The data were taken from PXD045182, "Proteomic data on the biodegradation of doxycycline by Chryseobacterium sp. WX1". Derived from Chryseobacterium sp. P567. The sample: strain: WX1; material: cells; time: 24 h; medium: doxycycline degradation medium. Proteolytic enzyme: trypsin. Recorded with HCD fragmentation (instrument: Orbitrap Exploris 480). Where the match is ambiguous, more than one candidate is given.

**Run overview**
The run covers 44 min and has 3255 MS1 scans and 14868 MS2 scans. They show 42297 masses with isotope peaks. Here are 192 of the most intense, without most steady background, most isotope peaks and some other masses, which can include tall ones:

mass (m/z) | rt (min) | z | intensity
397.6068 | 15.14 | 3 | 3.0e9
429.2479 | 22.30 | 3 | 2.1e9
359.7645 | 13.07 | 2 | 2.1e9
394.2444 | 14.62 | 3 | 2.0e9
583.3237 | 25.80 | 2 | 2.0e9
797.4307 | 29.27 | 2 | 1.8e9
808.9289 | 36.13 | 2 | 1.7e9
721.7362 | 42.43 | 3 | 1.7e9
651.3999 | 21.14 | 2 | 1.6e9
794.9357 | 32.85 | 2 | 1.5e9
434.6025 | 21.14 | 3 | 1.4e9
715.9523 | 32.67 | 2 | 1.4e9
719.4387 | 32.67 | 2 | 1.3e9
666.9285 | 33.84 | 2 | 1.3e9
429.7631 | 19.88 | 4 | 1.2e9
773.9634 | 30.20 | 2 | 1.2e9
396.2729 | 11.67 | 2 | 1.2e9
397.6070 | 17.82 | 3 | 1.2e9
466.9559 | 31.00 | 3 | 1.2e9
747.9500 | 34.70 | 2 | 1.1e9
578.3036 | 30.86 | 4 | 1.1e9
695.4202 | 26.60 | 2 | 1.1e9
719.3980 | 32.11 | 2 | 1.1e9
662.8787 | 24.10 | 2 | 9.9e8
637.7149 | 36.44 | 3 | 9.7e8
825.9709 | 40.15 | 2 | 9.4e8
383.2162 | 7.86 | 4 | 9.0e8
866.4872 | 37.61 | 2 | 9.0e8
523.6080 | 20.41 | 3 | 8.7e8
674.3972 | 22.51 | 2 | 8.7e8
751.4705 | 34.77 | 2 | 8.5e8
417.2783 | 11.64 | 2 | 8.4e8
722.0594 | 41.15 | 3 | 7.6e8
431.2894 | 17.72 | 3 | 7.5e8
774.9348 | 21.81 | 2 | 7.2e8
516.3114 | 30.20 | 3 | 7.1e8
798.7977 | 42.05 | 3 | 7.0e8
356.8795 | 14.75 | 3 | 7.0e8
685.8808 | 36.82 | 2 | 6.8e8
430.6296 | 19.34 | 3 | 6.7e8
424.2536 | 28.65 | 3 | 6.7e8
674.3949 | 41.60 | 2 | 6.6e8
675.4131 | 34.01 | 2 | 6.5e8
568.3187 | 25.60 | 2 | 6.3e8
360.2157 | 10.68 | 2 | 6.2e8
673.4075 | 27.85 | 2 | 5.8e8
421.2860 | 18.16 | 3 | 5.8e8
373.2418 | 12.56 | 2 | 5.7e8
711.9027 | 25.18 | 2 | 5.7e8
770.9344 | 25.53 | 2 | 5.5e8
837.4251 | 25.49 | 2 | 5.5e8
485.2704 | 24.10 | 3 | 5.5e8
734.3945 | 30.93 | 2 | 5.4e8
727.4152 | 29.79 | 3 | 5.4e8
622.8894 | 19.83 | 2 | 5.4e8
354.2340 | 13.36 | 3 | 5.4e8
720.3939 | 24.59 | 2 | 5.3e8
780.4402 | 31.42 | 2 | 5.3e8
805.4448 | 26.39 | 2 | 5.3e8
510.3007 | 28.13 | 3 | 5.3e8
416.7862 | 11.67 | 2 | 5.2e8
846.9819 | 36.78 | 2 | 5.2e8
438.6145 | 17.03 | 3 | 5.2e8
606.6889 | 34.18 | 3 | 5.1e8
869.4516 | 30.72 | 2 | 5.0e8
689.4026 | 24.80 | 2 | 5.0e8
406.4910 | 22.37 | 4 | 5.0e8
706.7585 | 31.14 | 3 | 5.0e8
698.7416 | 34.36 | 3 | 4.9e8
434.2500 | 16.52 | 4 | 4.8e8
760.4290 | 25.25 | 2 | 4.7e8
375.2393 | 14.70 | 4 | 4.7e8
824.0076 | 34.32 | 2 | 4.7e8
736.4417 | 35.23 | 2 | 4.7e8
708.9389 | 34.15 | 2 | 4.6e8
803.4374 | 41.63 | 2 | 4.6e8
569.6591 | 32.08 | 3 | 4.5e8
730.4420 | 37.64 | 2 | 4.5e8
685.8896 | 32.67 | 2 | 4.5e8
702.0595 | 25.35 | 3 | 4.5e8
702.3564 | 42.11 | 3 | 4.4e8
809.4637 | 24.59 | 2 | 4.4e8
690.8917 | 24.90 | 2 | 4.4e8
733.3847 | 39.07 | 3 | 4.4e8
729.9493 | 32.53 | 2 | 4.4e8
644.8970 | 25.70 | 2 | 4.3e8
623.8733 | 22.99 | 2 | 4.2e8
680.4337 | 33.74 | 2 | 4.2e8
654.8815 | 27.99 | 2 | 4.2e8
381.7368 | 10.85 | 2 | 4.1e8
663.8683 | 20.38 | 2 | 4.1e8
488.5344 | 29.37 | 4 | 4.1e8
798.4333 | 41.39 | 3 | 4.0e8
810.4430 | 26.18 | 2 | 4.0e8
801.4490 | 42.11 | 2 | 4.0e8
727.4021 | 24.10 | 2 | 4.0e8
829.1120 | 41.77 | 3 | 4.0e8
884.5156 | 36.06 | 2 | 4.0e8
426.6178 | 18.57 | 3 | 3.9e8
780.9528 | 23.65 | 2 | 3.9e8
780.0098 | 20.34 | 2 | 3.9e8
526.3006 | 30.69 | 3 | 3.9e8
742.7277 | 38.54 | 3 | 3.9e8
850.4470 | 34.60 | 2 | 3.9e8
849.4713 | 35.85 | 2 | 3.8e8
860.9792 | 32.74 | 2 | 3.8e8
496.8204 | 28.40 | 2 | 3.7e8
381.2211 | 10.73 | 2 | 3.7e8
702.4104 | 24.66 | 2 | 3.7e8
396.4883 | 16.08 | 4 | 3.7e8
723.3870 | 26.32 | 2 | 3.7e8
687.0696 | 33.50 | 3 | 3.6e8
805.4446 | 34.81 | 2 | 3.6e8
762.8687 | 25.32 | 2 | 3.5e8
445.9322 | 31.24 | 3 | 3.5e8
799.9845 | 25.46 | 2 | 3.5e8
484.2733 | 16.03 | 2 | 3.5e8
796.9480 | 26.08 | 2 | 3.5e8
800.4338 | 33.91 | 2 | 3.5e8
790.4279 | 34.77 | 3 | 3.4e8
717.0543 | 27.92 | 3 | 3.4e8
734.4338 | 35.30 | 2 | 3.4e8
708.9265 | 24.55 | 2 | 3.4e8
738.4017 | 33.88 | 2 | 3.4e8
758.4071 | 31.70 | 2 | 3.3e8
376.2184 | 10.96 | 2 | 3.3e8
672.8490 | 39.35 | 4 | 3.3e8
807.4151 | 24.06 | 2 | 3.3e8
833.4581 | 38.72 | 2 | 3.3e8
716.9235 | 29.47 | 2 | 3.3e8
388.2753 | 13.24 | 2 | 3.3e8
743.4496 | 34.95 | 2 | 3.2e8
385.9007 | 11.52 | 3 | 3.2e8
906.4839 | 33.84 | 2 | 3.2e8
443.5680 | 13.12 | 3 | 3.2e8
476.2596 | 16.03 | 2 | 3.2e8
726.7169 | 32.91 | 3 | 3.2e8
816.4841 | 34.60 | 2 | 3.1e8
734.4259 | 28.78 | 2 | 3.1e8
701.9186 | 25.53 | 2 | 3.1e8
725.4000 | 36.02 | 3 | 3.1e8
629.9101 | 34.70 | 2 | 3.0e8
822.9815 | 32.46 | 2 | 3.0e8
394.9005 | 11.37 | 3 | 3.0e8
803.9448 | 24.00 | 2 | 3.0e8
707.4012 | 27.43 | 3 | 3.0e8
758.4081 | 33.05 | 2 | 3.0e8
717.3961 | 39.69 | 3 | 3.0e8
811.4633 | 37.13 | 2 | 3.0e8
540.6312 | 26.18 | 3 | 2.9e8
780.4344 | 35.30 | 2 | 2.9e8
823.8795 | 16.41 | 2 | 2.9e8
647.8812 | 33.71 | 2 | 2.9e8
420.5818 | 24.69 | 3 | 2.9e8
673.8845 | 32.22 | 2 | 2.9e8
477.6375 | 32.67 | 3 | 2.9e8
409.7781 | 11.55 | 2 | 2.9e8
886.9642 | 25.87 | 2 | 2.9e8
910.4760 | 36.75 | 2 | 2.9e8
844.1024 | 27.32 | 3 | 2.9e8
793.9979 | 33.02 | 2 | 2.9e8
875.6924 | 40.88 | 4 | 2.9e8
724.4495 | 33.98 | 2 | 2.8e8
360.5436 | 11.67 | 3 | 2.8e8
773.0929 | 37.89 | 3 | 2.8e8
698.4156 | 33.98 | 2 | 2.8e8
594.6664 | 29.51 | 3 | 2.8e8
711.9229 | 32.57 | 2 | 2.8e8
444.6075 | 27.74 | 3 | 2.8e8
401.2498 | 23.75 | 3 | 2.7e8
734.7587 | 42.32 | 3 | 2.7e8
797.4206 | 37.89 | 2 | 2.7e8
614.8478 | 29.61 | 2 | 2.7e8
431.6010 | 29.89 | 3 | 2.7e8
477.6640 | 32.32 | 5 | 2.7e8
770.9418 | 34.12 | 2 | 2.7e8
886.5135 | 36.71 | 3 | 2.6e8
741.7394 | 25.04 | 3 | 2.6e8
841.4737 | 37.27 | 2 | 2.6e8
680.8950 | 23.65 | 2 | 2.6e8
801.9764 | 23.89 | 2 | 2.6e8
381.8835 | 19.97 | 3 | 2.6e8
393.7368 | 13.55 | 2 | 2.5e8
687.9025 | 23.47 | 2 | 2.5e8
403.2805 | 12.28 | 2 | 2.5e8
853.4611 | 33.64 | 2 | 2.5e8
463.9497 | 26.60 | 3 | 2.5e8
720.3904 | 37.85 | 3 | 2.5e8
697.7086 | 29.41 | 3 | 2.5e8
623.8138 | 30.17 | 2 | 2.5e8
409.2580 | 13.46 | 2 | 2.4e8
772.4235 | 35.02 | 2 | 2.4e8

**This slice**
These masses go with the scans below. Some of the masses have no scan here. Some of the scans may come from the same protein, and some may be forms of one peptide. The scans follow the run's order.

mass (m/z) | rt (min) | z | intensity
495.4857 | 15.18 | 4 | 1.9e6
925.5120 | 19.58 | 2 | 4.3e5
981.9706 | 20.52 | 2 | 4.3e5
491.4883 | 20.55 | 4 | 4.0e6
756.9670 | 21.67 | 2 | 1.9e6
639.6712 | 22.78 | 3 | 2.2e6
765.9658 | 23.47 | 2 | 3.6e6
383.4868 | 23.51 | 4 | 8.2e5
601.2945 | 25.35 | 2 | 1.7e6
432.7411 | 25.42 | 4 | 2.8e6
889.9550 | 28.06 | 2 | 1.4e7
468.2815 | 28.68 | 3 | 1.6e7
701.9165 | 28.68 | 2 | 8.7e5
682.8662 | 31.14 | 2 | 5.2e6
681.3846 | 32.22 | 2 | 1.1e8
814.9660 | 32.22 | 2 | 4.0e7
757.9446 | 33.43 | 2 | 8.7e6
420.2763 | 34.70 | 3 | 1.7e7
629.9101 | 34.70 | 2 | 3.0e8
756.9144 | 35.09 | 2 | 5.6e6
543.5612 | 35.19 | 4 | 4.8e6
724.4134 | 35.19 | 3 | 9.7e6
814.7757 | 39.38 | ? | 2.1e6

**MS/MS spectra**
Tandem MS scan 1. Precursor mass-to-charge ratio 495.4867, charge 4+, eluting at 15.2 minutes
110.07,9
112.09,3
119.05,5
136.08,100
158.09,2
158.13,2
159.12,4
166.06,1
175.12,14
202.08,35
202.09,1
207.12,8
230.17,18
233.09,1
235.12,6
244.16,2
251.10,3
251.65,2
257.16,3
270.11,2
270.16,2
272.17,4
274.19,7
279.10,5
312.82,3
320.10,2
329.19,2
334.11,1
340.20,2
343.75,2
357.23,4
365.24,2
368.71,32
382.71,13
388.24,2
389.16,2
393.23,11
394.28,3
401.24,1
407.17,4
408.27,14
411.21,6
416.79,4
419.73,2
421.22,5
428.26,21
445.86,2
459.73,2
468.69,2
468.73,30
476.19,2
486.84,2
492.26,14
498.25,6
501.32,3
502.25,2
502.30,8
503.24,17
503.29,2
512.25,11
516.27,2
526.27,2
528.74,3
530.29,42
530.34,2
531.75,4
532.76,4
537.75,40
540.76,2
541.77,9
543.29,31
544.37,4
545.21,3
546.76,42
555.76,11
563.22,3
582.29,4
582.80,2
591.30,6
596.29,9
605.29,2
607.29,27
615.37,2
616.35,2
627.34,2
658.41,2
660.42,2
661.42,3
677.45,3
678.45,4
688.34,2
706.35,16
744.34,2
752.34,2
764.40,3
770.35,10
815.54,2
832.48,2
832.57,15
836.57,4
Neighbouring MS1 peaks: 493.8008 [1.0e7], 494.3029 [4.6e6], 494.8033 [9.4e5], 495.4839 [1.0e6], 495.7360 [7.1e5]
Annotation: 110.07 is imm. H; 112.09 is imm. R-17; 136.08 is imm. Y; 158.09 is y1-17; 175.12 is y1; 207.12 is int HP-28; 230.17 is tag ion; 235.12 is int HP; 251.10 is int YD-28; 257.16 is y2-17; 274.19 is y2; 279.10 is int YD; 312.82 is b6^3; 334.11 is int DAM[+15.9949]; 357.23 is y3-64; 365.24 is a1; 382.71 is b4^2; 393.23 is b1; 407.17 is int PHGD; 411.21 is b5^2; 421.22 is y3; 428.26 is y4-64; 459.73 is b6-18^2; 468.73 is b6^2; 492.26 is y4; 502.30 is a2; 503.24 is b7-18^2; 512.25 is b7^2; 530.29 is b2; 543.29 is y5-64; 546.76 is b8-18^2; 555.76 is b8^2; 596.29 is b9-18^2; 605.29 is b9^2; 607.29 is y5; 627.34 is b3; 706.35 is y6-64; 744.34 is b11^2; 752.34 is y6-18; 764.40 is b4; 770.35 is y6
Proposed peptide: [+229.1629]-YHPHGDSSVYDAM[+15.9949]VR, probability 0.99
Source protein: DNA gyrase subunit A (gyrA, A0A411DIH4, Chryseobacterium indologenes)

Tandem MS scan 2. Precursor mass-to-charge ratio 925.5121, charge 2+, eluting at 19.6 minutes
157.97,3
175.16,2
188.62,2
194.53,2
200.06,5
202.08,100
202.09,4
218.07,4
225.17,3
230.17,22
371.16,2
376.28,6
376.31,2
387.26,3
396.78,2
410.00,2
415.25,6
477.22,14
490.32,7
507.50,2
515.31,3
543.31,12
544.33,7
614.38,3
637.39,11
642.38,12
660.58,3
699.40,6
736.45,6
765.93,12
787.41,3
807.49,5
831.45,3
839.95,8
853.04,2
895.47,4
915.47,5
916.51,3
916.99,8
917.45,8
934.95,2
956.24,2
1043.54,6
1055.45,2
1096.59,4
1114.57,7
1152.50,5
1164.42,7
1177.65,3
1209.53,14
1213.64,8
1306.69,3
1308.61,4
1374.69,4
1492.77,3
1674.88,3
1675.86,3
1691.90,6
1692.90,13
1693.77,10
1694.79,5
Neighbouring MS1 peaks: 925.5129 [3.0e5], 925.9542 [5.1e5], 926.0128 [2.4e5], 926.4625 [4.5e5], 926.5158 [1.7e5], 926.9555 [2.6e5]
Annotation: 230.17 is tag ion; 371.16 is int NQQ; 376.28 is y1; 490.32 is y2; 544.33 is b3; 637.39 is y3; 736.45 is y4; 787.41 is b5; 807.49 is y5; 915.47 is b6; 916.51 is parent-18^2; 916.99 is parent-17^2; 1043.54 is b7; 1114.57 is b8; 1177.65 is y8; 1213.64 is b9; 1306.69 is y9
Proposed peptide: AK[+229.1629]DENQQAVFNK[+229.1629], probability 0.99
Source protein: TROVE domain-containing protein (EU348_14645, A0A411DPQ4, Chryseobacterium indologenes)

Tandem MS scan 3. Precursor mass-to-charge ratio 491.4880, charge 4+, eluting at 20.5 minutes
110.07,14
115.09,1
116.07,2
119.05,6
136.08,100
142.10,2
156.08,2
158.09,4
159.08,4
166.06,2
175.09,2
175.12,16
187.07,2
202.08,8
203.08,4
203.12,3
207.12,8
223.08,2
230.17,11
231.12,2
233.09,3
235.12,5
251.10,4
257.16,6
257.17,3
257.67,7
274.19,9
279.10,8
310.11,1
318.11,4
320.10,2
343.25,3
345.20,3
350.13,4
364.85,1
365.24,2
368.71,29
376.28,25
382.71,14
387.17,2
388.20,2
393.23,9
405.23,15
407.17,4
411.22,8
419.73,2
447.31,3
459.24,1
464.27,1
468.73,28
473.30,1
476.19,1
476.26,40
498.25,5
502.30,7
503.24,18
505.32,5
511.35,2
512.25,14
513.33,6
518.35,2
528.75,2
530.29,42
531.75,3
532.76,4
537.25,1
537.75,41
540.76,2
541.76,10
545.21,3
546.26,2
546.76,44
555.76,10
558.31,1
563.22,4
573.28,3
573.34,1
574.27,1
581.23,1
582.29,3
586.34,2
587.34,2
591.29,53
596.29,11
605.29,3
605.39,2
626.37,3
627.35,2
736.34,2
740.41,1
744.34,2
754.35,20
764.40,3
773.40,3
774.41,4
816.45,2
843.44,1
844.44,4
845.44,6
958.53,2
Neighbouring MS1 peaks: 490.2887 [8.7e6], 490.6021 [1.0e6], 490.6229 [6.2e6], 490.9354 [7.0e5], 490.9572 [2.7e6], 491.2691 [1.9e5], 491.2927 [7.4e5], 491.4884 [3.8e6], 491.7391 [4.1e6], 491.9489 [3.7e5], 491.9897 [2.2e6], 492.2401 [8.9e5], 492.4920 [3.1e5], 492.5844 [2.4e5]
Relative to scan 1, the neutral mass is about 15.99 Da lighter. Recurring here: scan 1's b5^2, b6^2, b7^2, b8^2, b9^2, b11^2, y1 and y2. Moved by the same mass: scan 1's y3 to 405.23, y4 to 476.26, y5 to 591.29, y6 to 754.35.
Annotation: 110.07 is imm. H; 136.08 is imm. Y; 158.09 is y1-17; 159.08 is int DA-28; 175.09 is int AM-28; 175.12 is y1; 187.07 is int DA; 203.08 is int AM; 203.12 is int MV-28; 207.12 is int HP-28; 230.17 is tag ion; 231.12 is int MV; 235.12 is int HP; 251.10 is int YD-28; 257.16 is y2-17; 274.19 is y2; 279.10 is int YD; 310.11 is int HGD; 318.11 is int DAM; 350.13 is int YDA; 365.24 is a1; 382.71 is b4^2; 388.20 is y3-17; 393.23 is b1; 405.23 is y3; 407.17 is int PHGD; 411.22 is b5^2; 459.24 is y4-17; 468.73 is b6^2; 476.26 is y4; 502.30 is a2; 503.24 is b7-18^2; 512.25 is b7^2; 530.29 is b2; 546.76 is b8-18^2; 555.76 is b8^2; 573.28 is y5-18; 574.27 is y5-17; 581.23 is int PHGDSS; 591.29 is y5; 596.29 is b9-18^2; 605.29 is b9^2; 627.35 is b3; 736.34 is y6-18; 744.34 is b11^2; 754.35 is y6; 764.40 is b4
Proposed peptide: [+229.1629]-YHPHGDSSVYDAMVR, probability 0.99
Source protein: DNA gyrase subunit A (gyrA, A0A411DIH4, Chryseobacterium indologenes)

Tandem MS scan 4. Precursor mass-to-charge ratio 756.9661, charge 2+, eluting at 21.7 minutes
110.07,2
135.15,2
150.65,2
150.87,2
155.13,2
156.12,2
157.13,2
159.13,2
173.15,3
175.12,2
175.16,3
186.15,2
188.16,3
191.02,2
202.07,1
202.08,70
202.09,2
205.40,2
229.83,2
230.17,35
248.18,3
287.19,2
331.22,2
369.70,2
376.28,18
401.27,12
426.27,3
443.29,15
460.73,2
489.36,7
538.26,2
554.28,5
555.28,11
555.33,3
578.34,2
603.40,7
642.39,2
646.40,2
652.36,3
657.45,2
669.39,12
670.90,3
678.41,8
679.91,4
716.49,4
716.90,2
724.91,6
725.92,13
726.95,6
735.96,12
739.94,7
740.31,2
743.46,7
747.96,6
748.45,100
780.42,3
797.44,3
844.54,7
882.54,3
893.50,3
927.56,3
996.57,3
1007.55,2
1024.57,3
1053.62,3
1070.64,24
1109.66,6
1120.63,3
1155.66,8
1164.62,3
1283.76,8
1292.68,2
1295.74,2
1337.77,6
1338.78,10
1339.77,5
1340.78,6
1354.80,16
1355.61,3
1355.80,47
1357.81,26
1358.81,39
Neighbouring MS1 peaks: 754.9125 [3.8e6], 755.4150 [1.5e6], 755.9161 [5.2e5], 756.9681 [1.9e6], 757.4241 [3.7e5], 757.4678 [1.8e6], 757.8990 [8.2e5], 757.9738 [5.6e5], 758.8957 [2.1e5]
Annotation: 230.17 is tag ion; 287.19 is b1; 376.28 is y1; 426.27 is b2-17; 443.29 is b2; 489.36 is y2; 603.40 is y3; 652.36 is b4-17; 669.39 is b4; 716.49 is y4; 747.96 is parent-18^2; 748.45 is parent-17^2; 780.42 is b5-17; 797.44 is b5; 844.54 is y5; 893.50 is b6-17; 1007.55 is b7-17; 1024.57 is b7; 1053.62 is y7-17; 1070.64 is y7; 1120.63 is b8-17
Proposed peptide: [+229.1629]-GRPEQLNLK[+229.1629], probability 0.99
Source protein: DNA gyrase subunit A (gyrA, A0A411DIH4, Chryseobacterium indologenes)

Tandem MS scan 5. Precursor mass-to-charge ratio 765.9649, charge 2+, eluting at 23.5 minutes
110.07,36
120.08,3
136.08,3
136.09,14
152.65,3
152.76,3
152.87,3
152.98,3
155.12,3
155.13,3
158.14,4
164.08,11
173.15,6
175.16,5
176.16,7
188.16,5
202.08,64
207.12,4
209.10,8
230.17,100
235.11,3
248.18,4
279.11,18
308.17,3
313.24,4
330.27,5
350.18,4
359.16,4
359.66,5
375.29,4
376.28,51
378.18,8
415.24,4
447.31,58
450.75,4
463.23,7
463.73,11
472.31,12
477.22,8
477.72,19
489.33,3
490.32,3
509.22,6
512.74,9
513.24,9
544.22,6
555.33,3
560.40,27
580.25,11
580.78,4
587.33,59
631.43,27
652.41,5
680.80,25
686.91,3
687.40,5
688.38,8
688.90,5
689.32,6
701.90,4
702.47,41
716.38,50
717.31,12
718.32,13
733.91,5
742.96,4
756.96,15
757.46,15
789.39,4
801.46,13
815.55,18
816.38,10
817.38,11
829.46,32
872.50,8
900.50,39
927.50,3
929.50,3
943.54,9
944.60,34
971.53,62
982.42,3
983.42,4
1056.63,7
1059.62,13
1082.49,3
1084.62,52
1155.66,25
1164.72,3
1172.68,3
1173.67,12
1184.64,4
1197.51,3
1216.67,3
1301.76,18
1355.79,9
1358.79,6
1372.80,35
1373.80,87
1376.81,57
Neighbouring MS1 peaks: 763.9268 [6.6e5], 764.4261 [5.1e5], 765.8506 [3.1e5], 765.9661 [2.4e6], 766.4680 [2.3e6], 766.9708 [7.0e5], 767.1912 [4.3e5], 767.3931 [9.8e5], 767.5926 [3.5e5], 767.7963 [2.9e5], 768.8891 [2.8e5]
Annotation: 230.17 is tag ion; 330.27 is a1; 376.28 is y1; 415.24 is b5^2; 447.31 is y2; 450.75 is b6^2; 472.31 is b2; 560.40 is y3; 587.33 is b3; 631.43 is y4; 688.38 is a4; 702.47 is y5; 716.38 is b4; 756.96 is parent-18^2; 757.46 is parent-17^2; 801.46 is a5; 815.55 is y6; 829.46 is b5; 872.50 is a6; 900.50 is b6; 943.54 is a7; 944.60 is y7; 971.53 is b7; 1056.63 is a8; 1059.62 is y8; 1084.62 is b8; 1155.66 is b9; 1173.67 is y9
Proposed peptide: K[+229.1629]NDEIAAIAK[+229.1629], probability 0.98
Source protein: DNA gyrase subunit A (gyrA, A0A411DIH4, Chryseobacterium indologenes)

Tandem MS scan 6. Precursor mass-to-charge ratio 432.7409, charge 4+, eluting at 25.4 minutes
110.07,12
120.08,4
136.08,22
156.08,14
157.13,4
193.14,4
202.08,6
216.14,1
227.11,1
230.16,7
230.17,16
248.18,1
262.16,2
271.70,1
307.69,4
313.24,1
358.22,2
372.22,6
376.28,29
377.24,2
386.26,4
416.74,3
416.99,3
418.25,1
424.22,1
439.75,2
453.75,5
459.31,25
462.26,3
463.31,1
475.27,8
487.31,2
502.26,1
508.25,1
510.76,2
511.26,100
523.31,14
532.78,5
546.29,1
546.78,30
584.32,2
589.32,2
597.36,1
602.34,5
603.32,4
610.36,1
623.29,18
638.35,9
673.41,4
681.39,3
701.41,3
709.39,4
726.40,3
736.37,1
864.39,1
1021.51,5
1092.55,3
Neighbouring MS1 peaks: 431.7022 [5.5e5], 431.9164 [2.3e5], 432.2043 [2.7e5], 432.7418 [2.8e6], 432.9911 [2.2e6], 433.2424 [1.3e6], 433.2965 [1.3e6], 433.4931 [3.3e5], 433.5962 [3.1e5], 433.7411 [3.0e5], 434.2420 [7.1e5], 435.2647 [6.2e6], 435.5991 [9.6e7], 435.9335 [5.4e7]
Annotation: 136.08 is imm. Y; 230.16 is y2-64^2; 230.17 is tag ion; 262.16 is y2^2; 307.69 is b3^2; 372.22 is b4^2; 376.28 is y1; 416.74 is parent-64^4; 416.99 is parent-64^4 M+1; 453.75 is b5^2; 459.31 is y2-64; 502.26 is b6-18^2; 511.26 is b6^2; 523.31 is y2; 546.78 is b7^2; 597.36 is b3-17; 603.32 is b8^2; 726.40 is b4-17; 1021.51 is b6; 1092.55 is b7
Proposed peptide: [+229.1629]-IRDEYDAIM[+15.9949]K[+229.1629], probability 0.99
Source protein: DNA gyrase subunit A (gyrA, A0A411DIH4, Chryseobacterium indologenes)

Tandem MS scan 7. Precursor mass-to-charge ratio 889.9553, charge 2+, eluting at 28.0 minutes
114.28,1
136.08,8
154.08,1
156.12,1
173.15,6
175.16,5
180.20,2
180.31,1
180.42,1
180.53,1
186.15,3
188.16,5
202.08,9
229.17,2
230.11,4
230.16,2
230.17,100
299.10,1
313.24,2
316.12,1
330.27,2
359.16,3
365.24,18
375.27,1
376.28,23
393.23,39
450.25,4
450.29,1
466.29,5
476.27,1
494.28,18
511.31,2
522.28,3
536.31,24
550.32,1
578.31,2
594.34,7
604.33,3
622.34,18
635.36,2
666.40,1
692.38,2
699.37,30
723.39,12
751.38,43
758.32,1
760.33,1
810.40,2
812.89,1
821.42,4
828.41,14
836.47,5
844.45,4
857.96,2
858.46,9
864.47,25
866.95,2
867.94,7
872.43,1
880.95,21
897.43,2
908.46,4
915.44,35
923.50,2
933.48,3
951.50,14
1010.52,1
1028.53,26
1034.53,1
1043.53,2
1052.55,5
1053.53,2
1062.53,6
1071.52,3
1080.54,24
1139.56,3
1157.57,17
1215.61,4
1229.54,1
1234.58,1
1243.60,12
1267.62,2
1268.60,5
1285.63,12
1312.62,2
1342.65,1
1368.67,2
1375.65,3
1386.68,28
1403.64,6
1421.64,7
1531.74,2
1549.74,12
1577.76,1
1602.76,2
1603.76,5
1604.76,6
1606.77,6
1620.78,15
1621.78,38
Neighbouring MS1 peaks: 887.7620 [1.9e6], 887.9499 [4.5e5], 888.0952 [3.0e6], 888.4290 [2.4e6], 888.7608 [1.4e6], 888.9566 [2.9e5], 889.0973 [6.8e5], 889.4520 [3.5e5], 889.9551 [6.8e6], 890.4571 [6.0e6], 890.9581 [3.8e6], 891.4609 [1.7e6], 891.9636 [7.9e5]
Annotation: 136.08 is imm. Y; 230.17 is tag ion; 365.24 is a1; 376.28 is y1; 393.23 is b1; 536.31 is y2; 699.37 is y3; 810.40 is y4-18; 828.41 is y4; 880.95 is parent-17^2; 897.43 is y5-18; 915.44 is y5; 1010.52 is y6-18; 1028.53 is y6; 1139.56 is y7-18; 1157.57 is y7; 1268.60 is y8-18; 1368.67 is y9-17
Proposed peptide: [+229.1629]-YVEELSEYC[+57.0215]K[+229.1629] as its M+1 isotope, probability 0.99
Source protein: Alpha/beta hydrolase (EU348_05705, A0A411DK15, Chryseobacterium indologenes)

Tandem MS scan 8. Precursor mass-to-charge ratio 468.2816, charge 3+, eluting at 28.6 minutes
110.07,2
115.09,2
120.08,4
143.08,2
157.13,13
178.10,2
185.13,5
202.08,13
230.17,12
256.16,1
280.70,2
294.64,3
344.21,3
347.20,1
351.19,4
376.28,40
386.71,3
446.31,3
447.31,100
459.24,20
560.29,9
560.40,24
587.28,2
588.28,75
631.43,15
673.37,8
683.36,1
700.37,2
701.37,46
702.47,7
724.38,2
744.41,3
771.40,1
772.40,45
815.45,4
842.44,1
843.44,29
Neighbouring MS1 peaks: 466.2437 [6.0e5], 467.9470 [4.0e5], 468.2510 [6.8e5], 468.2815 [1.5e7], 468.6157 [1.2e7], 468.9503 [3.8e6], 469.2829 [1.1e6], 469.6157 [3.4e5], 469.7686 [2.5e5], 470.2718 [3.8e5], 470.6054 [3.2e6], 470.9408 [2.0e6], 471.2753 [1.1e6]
Against scan 5, this peptide measures about 128.09 Da lighter. Shared peaks include that scan's y1, y2, y3, y4 and y5. Shifted by that mass: scan 5's b2 to 344.21 (b1 here), b3 to 459.24 (b2 here), b4 to 588.28 (b3 here), b5 to 701.37 (b4 here), b6 to 772.40 (b5 here).
Annotation: 115.09 is int AA-28; 143.08 is int AA; 157.13 is int IA-28; 185.13 is int IA; 230.17 is tag ion; 256.16 is int IAA; 280.70 is y3^2; 344.21 is b1; 376.28 is y1; 447.31 is y2; 459.24 is b2; 560.29 is a3; 560.40 is y3; 588.28 is b3; 631.43 is y4; 673.37 is a4; 683.36 is b4-18; 701.37 is b4; 702.47 is y5; 744.41 is a5; 772.40 is b5; 815.45 is a6; 843.44 is b6
Proposed peptide: [+229.1629]-NDEIAAIAK[+229.1629], probability 0.99
Source protein: DNA gyrase subunit A (gyrA, A0A411DIH4, Chryseobacterium indologenes)

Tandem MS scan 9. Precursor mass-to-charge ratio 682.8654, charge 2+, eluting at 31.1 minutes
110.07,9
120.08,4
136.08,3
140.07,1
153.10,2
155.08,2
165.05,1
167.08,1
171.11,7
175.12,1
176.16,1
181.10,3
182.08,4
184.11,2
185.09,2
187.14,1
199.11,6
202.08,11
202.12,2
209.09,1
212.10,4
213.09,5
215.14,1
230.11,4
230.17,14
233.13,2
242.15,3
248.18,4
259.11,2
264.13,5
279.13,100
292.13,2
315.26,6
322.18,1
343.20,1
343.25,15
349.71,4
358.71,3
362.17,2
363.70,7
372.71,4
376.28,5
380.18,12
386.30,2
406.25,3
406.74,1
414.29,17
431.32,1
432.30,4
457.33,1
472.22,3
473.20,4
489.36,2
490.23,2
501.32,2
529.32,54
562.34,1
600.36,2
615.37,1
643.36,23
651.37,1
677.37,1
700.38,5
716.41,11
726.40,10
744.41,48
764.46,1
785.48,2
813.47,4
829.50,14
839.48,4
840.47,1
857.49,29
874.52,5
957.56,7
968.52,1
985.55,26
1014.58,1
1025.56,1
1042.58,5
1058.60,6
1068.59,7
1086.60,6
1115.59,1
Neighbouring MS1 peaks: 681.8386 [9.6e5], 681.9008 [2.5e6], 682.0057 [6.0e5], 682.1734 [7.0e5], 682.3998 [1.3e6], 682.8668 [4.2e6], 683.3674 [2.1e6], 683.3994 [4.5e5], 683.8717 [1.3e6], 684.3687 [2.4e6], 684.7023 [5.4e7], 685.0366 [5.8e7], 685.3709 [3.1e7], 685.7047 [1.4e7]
Annotation: 136.08 is imm. Y; 182.08 is y1; 230.17 is tag ion; 279.13 is y2; 315.26 is a1; 343.25 is b1; 362.17 is y3-18; 380.18 is y3; 386.30 is a2; 414.29 is b2; 726.40 is b5-17; 839.48 is b6-17; 957.56 is a7; 968.52 is b7-17; 985.55 is b7; 1058.60 is a8; 1068.59 is b8-18; 1086.60 is b8
Proposed peptide: [+229.1629]-IANNTLETPY, probability 0.98
Source protein: TROVE domain-containing protein (EU348_14645, A0A411DPQ4, Chryseobacterium indologenes)

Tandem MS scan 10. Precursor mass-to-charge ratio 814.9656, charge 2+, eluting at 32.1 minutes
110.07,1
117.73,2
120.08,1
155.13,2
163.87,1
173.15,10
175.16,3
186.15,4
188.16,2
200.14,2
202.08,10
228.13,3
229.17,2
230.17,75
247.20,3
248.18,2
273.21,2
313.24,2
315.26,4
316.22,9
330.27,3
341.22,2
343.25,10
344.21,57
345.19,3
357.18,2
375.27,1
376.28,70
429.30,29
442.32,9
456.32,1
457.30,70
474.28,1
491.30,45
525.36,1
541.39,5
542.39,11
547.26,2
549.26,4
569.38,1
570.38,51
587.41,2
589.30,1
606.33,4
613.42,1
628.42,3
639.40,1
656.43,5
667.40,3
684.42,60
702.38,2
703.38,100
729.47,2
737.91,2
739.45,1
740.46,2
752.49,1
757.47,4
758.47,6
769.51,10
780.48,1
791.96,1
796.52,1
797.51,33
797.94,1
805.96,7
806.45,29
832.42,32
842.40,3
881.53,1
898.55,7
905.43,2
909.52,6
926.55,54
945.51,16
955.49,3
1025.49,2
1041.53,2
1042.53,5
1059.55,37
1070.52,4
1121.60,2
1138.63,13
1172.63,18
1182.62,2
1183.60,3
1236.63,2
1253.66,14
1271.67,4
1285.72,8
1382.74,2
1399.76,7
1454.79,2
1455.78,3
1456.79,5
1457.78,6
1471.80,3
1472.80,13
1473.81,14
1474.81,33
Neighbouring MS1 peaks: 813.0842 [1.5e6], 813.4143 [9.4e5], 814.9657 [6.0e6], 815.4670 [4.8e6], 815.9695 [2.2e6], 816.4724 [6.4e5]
Annotation: 200.14 is int IN-28; 228.13 is int IN; 230.17 is tag ion; 316.22 is a1; 341.22 is int LIN; 344.21 is b1; 357.18 is int NIE; 376.28 is y1; 429.30 is a2; 457.30 is b2; 474.28 is y2-17; 491.30 is y2; 542.39 is a3; 570.38 is b3; 589.30 is y3-17; 606.33 is y3; 656.43 is a4; 667.40 is b4-17; 684.42 is b4; 703.38 is y4; 769.51 is a5; 780.48 is b5-17; 797.51 is b5; 805.96 is parent-18^2; 806.45 is parent-17^2; 832.42 is y5; 898.55 is a6; 909.52 is b6-17; 926.55 is b6; 945.51 is y6; 1041.53 is y7-18; 1042.53 is y7-17; 1059.55 is y7; 1121.60 is b8-17; 1138.63 is b8; 1172.63 is y8; 1236.63 is b9-17; 1253.66 is b9; 1285.72 is y9
Proposed peptide: [+229.1629]-NLINIEPDDK[+229.1629], probability 0.99
Source protein: DNA gyrase subunit A (gyrA, A0A411DIH4, Chryseobacterium indologenes)

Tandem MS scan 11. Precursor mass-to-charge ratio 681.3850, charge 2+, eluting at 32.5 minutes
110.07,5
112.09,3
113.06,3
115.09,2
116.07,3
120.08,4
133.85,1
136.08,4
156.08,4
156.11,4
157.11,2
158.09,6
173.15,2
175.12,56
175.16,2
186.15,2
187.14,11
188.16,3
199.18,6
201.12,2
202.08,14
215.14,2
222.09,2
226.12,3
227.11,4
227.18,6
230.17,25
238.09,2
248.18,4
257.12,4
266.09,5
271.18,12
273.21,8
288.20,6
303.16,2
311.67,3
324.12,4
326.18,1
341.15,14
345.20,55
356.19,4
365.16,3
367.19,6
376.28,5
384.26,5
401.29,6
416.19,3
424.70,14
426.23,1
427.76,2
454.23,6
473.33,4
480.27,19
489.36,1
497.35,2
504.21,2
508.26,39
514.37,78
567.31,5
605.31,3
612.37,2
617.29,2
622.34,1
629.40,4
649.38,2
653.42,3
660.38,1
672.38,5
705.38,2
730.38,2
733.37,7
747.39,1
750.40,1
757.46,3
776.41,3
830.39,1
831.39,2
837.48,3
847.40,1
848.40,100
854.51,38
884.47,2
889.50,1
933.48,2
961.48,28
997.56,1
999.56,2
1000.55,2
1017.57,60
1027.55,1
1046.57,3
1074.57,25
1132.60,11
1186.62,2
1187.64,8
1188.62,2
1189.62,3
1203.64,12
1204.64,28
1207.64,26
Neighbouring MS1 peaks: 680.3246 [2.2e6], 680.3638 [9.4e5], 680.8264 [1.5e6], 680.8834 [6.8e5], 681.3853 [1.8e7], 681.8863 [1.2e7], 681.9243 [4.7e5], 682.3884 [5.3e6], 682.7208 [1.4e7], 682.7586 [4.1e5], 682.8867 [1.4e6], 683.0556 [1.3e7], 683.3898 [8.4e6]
Annotation: 112.09 is imm. R-17; 136.08 is imm. Y; 157.11 is y1-18; 158.09 is y1-17; 175.12 is y1; 199.18 is int IL-28; 226.12 is int PQ; 227.18 is int IL; 230.17 is tag ion; 271.18 is y2-17; 288.20 is y2; 341.15 is int PQD; 345.20 is b1; 384.26 is y3-17; 401.29 is y3; 427.76 is y7^2; 454.23 is int PQDI; 480.27 is a2; 497.35 is y4-17; 504.21 is int YPQD; 508.26 is b2; 514.37 is y4; 567.31 is int PQDIL; 605.31 is b3; 612.37 is y5-17; 629.40 is y5; 672.38 is parent-18^2; 705.38 is a4; 733.37 is b4; 757.46 is y6; 830.39 is b5-18; 837.48 is y7-17; 848.40 is b5; 854.51 is y7; 933.48 is a6; 961.48 is b6; 999.56 is y8-18; 1000.55 is y8-17; 1017.57 is y8; 1046.57 is a7; 1074.57 is b7; 1187.64 is b8
Proposed peptide: [+229.1629]-DYPQDILIR, probability 0.99
Source protein: Hydroxymethylbilane synthase (EU348_18135, A0A411DRJ4, Chryseobacterium indologenes)

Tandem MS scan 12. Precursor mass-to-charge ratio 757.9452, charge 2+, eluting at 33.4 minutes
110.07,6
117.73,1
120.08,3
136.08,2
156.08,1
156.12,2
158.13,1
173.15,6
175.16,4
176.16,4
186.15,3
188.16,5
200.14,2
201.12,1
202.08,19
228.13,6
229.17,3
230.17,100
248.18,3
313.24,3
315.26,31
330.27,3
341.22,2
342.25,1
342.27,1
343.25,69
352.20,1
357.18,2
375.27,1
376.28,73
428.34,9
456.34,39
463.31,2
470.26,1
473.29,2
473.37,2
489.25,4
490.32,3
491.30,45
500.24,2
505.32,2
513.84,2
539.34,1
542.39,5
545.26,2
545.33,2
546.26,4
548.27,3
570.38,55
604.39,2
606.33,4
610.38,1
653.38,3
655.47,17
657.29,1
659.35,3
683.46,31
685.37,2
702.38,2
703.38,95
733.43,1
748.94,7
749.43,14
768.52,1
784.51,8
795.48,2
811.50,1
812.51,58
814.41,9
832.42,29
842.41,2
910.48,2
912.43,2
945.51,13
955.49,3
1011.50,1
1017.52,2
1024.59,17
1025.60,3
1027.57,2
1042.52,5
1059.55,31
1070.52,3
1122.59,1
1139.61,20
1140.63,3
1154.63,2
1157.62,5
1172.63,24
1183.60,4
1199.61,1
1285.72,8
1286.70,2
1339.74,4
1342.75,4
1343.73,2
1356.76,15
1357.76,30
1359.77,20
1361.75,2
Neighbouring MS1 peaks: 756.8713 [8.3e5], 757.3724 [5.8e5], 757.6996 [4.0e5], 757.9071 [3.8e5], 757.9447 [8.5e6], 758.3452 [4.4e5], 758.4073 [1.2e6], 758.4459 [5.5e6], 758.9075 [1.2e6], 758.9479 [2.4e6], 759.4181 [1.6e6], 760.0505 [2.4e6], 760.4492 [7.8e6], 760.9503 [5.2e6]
Against scan 10, the neutral mass is about 114.04 Da lighter. Recurring here: scan 10's y1, y2, y3, y4, y5, y6, y7 and y8. Moved by the same mass: scan 10's b2 to 343.25 (b1 here), b3 to 456.34 (b2 here), b4 to 570.38 (b3 here), b5 to 683.46 (b4 here), b6 to 812.51 (b5 here).
Annotation: 200.14 is int IN-28; 228.13 is int IN; 230.17 is tag ion; 315.26 is a1; 341.22 is int INI; 343.25 is b1; 352.20 is y4^2; 357.18 is int NIE; 376.28 is y1; 428.34 is a2; 456.34 is b2; 470.26 is int INIE; 473.29 is y2-18; 491.30 is y2; 542.39 is a3; 570.38 is b3; 606.33 is y3; 655.47 is a4; 683.46 is b4; 685.37 is y4-18; 703.38 is y4; 748.94 is parent-18^2; 749.43 is parent-17^2; 784.51 is a5; 795.48 is b5-17; 812.51 is b5; 814.41 is y5-18; 832.42 is y5; 945.51 is y6; 1024.59 is b7; 1042.52 is y7-17; 1059.55 is y7; 1122.59 is b8-17; 1139.61 is b8; 1154.63 is y8-18; 1172.63 is y8
Proposed peptide: [+229.1629]-LINIEPDDK[+229.1629], probability 0.99
Source protein: DNA gyrase subunit A (gyrA, A0A411DIH4, Chryseobacterium indologenes)

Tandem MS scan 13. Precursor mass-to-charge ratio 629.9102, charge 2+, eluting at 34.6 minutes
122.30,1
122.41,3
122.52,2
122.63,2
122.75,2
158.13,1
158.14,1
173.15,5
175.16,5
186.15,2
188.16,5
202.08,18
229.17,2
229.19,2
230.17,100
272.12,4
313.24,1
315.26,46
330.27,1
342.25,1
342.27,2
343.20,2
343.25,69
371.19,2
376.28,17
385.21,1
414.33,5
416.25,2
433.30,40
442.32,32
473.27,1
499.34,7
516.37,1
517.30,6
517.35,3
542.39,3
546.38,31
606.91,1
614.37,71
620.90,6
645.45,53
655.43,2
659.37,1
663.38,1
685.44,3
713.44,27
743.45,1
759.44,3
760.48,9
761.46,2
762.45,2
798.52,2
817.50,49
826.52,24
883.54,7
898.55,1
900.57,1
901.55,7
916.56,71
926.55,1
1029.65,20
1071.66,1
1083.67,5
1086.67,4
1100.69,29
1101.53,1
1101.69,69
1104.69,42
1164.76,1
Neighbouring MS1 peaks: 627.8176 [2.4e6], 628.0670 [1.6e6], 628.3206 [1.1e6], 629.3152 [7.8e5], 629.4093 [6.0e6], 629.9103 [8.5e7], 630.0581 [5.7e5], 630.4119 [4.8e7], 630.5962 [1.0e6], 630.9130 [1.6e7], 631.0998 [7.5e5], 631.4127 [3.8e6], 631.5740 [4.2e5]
Annotation: 230.17 is tag ion; 272.12 is int VGD; 315.26 is a1; 343.25 is b1; 371.19 is int VGDV; 376.28 is y1; 385.21 is int GDVL; 414.33 is a2; 433.30 is y2; 442.32 is b2; 499.34 is b3; 546.38 is y3; 614.37 is b4; 620.90 is parent-18^2; 645.45 is y4; 685.44 is a5; 713.44 is b5; 743.45 is y5-17; 760.48 is y5; 798.52 is a6; 817.50 is y6; 826.52 is b6; 883.54 is b7; 898.55 is y7-18; 916.56 is y7
Proposed peptide: [+229.1629]-IVGDVLGK[+229.1629], probability 0.99
Source protein: DNA gyrase subunit A (gyrA, A0A411DIH4, Chryseobacterium indologenes)

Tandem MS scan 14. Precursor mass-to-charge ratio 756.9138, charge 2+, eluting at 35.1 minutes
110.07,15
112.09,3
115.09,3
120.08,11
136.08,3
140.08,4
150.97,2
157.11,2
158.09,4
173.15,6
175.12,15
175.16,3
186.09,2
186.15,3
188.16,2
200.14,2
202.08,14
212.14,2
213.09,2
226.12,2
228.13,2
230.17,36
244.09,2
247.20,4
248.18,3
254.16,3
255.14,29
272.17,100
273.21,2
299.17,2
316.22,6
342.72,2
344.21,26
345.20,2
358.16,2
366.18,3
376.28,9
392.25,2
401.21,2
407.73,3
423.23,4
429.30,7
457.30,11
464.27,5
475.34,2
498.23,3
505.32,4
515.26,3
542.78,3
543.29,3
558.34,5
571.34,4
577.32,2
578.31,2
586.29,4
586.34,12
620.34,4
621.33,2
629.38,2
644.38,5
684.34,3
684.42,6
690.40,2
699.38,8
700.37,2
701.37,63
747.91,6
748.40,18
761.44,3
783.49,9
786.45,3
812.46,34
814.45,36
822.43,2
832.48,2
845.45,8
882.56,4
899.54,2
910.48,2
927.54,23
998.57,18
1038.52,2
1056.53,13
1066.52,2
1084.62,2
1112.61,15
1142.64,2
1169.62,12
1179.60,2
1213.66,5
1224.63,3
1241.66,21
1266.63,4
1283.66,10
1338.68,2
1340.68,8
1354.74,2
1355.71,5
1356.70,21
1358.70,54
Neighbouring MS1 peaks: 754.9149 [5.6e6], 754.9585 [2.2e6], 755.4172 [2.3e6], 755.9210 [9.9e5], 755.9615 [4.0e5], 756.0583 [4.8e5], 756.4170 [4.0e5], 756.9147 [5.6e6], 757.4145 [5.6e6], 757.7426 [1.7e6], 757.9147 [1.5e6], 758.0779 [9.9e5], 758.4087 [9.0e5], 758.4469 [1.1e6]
Annotation: 112.09 is imm. R-17; 157.11 is y1-18; 158.09 is y1-17; 175.12 is y1; 186.09 is int AN; 230.17 is tag ion; 244.09 is int NE; 254.16 is y2-18; 255.14 is y2-17; 272.17 is y2; 299.17 is int LAN; 316.22 is a1; 344.21 is b1; 358.16 is int LED; 401.21 is y3; 429.30 is a2; 457.30 is b2; 498.23 is y4-17; 515.26 is y4; 558.34 is a3; 586.29 is y5; 586.34 is b3; 684.34 is b4-17; 699.38 is y6; 701.37 is b4; 747.91 is parent-18^2; 748.40 is parent-17^2; 786.45 is a5; 812.46 is y7; 814.45 is b5; 899.54 is a6; 927.54 is b6; 998.57 is b7; 1038.52 is y9-18; 1056.53 is y9; 1084.62 is a8; 1112.61 is b8; 1169.62 is y10; 1213.66 is a9; 1224.63 is b9-17; 1241.66 is b9
Proposed peptide: [+229.1629]-NLEDILANEPR, probability 0.99
Source protein: DNA gyrase subunit A (gyrA, A0A411DIH4, Chryseobacterium indologenes)

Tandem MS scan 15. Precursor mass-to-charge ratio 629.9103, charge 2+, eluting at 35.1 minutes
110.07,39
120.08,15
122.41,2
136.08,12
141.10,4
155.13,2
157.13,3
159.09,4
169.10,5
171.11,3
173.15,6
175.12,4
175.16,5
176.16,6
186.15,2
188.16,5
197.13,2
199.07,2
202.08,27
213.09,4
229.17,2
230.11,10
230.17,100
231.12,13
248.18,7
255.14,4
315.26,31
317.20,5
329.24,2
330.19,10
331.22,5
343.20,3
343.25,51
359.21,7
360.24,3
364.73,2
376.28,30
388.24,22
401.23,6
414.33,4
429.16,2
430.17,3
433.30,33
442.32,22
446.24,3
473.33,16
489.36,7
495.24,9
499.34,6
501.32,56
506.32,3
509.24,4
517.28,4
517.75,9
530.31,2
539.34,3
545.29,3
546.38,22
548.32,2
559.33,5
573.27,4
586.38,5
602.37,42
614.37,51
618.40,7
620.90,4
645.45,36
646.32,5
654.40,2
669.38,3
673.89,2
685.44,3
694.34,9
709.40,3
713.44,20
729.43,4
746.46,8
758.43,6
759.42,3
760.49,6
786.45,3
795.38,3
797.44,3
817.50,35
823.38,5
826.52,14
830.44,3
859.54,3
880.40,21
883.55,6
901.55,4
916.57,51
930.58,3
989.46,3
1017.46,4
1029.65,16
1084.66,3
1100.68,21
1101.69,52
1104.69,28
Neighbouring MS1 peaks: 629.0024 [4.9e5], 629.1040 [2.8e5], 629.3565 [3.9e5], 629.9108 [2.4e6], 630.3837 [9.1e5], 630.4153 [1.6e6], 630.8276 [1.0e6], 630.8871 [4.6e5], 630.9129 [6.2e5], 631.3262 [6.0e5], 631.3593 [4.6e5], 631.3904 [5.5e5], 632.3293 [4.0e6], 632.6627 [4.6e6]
The same precursor as scan 13. Shared peaks include that scan's b6, b7, y1, y2, y3, y4, y6 and y7.
Annotation: 230.17 is tag ion; 315.26 is a1; 343.25 is b1; 376.28 is y1; 414.33 is a2; 433.30 is y2; 442.32 is b2; 499.34 is b3; 546.38 is y3; 614.37 is b4; 620.90 is parent-18^2; 645.45 is y4; 685.44 is a5; 713.44 is b5; 817.50 is y6; 826.52 is b6; 883.55 is b7; 916.57 is y7
Proposed peptide: [+229.1629]-IVGDVLGK[+229.1629], probability 0.99
Source protein: DNA gyrase subunit A (gyrA, A0A411DIH4, Chryseobacterium indologenes)

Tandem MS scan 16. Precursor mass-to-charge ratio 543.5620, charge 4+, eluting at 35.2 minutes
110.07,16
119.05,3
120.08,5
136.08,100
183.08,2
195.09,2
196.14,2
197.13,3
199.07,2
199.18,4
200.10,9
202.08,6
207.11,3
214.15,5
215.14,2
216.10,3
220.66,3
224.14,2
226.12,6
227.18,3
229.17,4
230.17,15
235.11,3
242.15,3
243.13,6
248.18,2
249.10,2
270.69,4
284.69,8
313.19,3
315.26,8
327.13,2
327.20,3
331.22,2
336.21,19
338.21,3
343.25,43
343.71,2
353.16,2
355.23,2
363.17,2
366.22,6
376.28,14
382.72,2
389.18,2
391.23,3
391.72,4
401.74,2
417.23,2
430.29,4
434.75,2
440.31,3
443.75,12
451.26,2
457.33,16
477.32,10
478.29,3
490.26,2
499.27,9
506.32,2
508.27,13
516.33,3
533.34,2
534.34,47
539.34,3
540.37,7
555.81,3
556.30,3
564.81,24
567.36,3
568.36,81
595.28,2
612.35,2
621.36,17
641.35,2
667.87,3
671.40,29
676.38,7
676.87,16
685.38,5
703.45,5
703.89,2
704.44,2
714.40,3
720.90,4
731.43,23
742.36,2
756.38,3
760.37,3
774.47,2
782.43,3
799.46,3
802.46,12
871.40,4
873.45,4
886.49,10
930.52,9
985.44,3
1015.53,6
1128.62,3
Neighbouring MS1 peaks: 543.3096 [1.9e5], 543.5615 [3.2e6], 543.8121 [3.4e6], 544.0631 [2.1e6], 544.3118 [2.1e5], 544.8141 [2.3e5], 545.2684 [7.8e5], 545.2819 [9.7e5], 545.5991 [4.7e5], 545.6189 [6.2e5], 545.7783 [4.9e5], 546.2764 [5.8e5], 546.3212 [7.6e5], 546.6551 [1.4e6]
Annotation: 110.07 is imm. H; 136.08 is imm. Y; 195.09 is int HG; 199.18 is int LL-28; 200.10 is int AQ; 207.11 is int YA-28; 214.15 is int QL-28; 215.14 is int LE-28; 216.10 is int SQ; 226.12 is int PQ; 227.18 is int LL; 230.17 is tag ion; 235.11 is int YA; 242.15 is int QL; 243.13 is int LE; 313.19 is int AQL; 315.26 is a1; 327.20 is y4-18^2; 336.21 is y4^2; 343.25 is b1; 353.16 is int SQH; 355.23 is int QLL; 363.17 is int QYA; 376.28 is y1; 389.18 is int PQY; 391.23 is y5-18^2; 391.72 is y5-17^2; 434.75 is y6-18^2; 440.31 is b2; 443.75 is y6^2; 477.32 is y2; 499.27 is y7-18^2; 508.27 is y7^2; 516.33 is y3-18; 534.34 is y3; 540.37 is a3; 555.81 is y8-18^2; 556.30 is y8-17^2; 564.81 is y8^2; 568.36 is b3; 612.35 is y9-18^2; 621.36 is y9^2; 671.40 is y4; 676.38 is y10-18^2; 676.87 is y10-17^2; 685.38 is y10^2; 714.40 is b4-17; 720.90 is y11^2; 731.43 is b4; 774.47 is a5; 782.43 is y5-17; 799.46 is y5; 802.46 is b5; 886.49 is y6; 930.52 is b6; 1015.53 is y7; 1128.62 is y8
Proposed peptide: [+229.1629]-IPQYAQLLESQHGTK[+229.1629], probability 0.99
Source protein: Alpha/beta hydrolase (EU348_05705, A0A411DK15, Chryseobacterium indologenes)

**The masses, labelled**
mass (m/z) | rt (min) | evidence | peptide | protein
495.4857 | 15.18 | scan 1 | [+229.1629]-YHPHGDSSVYDAM[+15.9949]VR | gyrA
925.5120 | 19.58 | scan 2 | AK[+229.1629]DENQQAVFNK[+229.1629] | TROVE domain-containing protein (A0A411DPQ4)
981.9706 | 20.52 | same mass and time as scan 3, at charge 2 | [+229.1629]-YHPHGDSSVYDAMVR | gyrA
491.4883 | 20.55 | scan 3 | [+229.1629]-YHPHGDSSVYDAMVR | gyrA
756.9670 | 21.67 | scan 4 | [+229.1629]-GRPEQLNLK[+229.1629] | gyrA
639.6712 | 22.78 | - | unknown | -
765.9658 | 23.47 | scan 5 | K[+229.1629]NDEIAAIAK[+229.1629] | gyrA
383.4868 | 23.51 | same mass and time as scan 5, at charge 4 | K[+229.1629]NDEIAAIAK[+229.1629] | gyrA
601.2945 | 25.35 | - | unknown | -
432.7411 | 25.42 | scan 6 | [+229.1629]-IRDEYDAIM[+15.9949]K[+229.1629] | gyrA
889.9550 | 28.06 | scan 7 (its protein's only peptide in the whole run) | [+229.1629]-YVEELSEYC[+57.0215]K[+229.1629] as its M+1 isotope | Alpha/beta hydrolase (A0A411DK15) (rests on one peptide)
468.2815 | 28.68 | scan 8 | [+229.1629]-NDEIAAIAK[+229.1629] | gyrA
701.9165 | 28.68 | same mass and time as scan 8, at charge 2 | [+229.1629]-NDEIAAIAK[+229.1629] | gyrA
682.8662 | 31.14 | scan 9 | [+229.1629]-IANNTLETPY | TROVE domain-containing protein (A0A411DPQ4)
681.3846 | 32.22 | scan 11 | [+229.1629]-DYPQDILIR | Hydroxymethylbilane synthase (A0A411DRJ4)
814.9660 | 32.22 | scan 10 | [+229.1629]-NLINIEPDDK[+229.1629] | gyrA
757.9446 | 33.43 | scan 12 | [+229.1629]-LINIEPDDK[+229.1629] | gyrA
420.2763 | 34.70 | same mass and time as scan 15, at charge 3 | [+229.1629]-IVGDVLGK[+229.1629] | gyrA
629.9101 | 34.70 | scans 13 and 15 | [+229.1629]-IVGDVLGK[+229.1629] | gyrA
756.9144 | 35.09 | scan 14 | [+229.1629]-NLEDILANEPR | gyrA
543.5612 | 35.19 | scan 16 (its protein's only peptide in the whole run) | [+229.1629]-IPQYAQLLESQHGTK[+229.1629] | Alpha/beta hydrolase (A0A411DK15) (rests on one peptide)
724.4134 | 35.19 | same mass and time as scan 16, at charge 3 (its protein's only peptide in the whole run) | [+229.1629]-IPQYAQLLESQHGTK[+229.1629] | Alpha/beta hydrolase (A0A411DK15) (rests on one peptide)
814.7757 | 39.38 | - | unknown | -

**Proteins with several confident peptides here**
- Scans 1, 3, 4, 5, 6, 8, 10, 12, 13, 14 and 15: 9 peptides of DNA gyrase subunit A (gyrA, A0A411DIH4, Chryseobacterium indologenes). These scans cover residues 69-91, 338-346, 441-450, 454-464, 588-597 and 803-812 of its 864 residues.
- Scans 2 and 9: 2 peptides of TROVE domain-containing protein (EU348_14645, A0A411DPQ4, Chryseobacterium indologenes). These scans cover residues 178-199 of its 505 residues.
- Scans 7 and 16: 2 peptides of Alpha/beta hydrolase (EU348_05705, A0A411DK15, Chryseobacterium indologenes). These scans cover residues 53-62 and 125-139 of its 228 residues.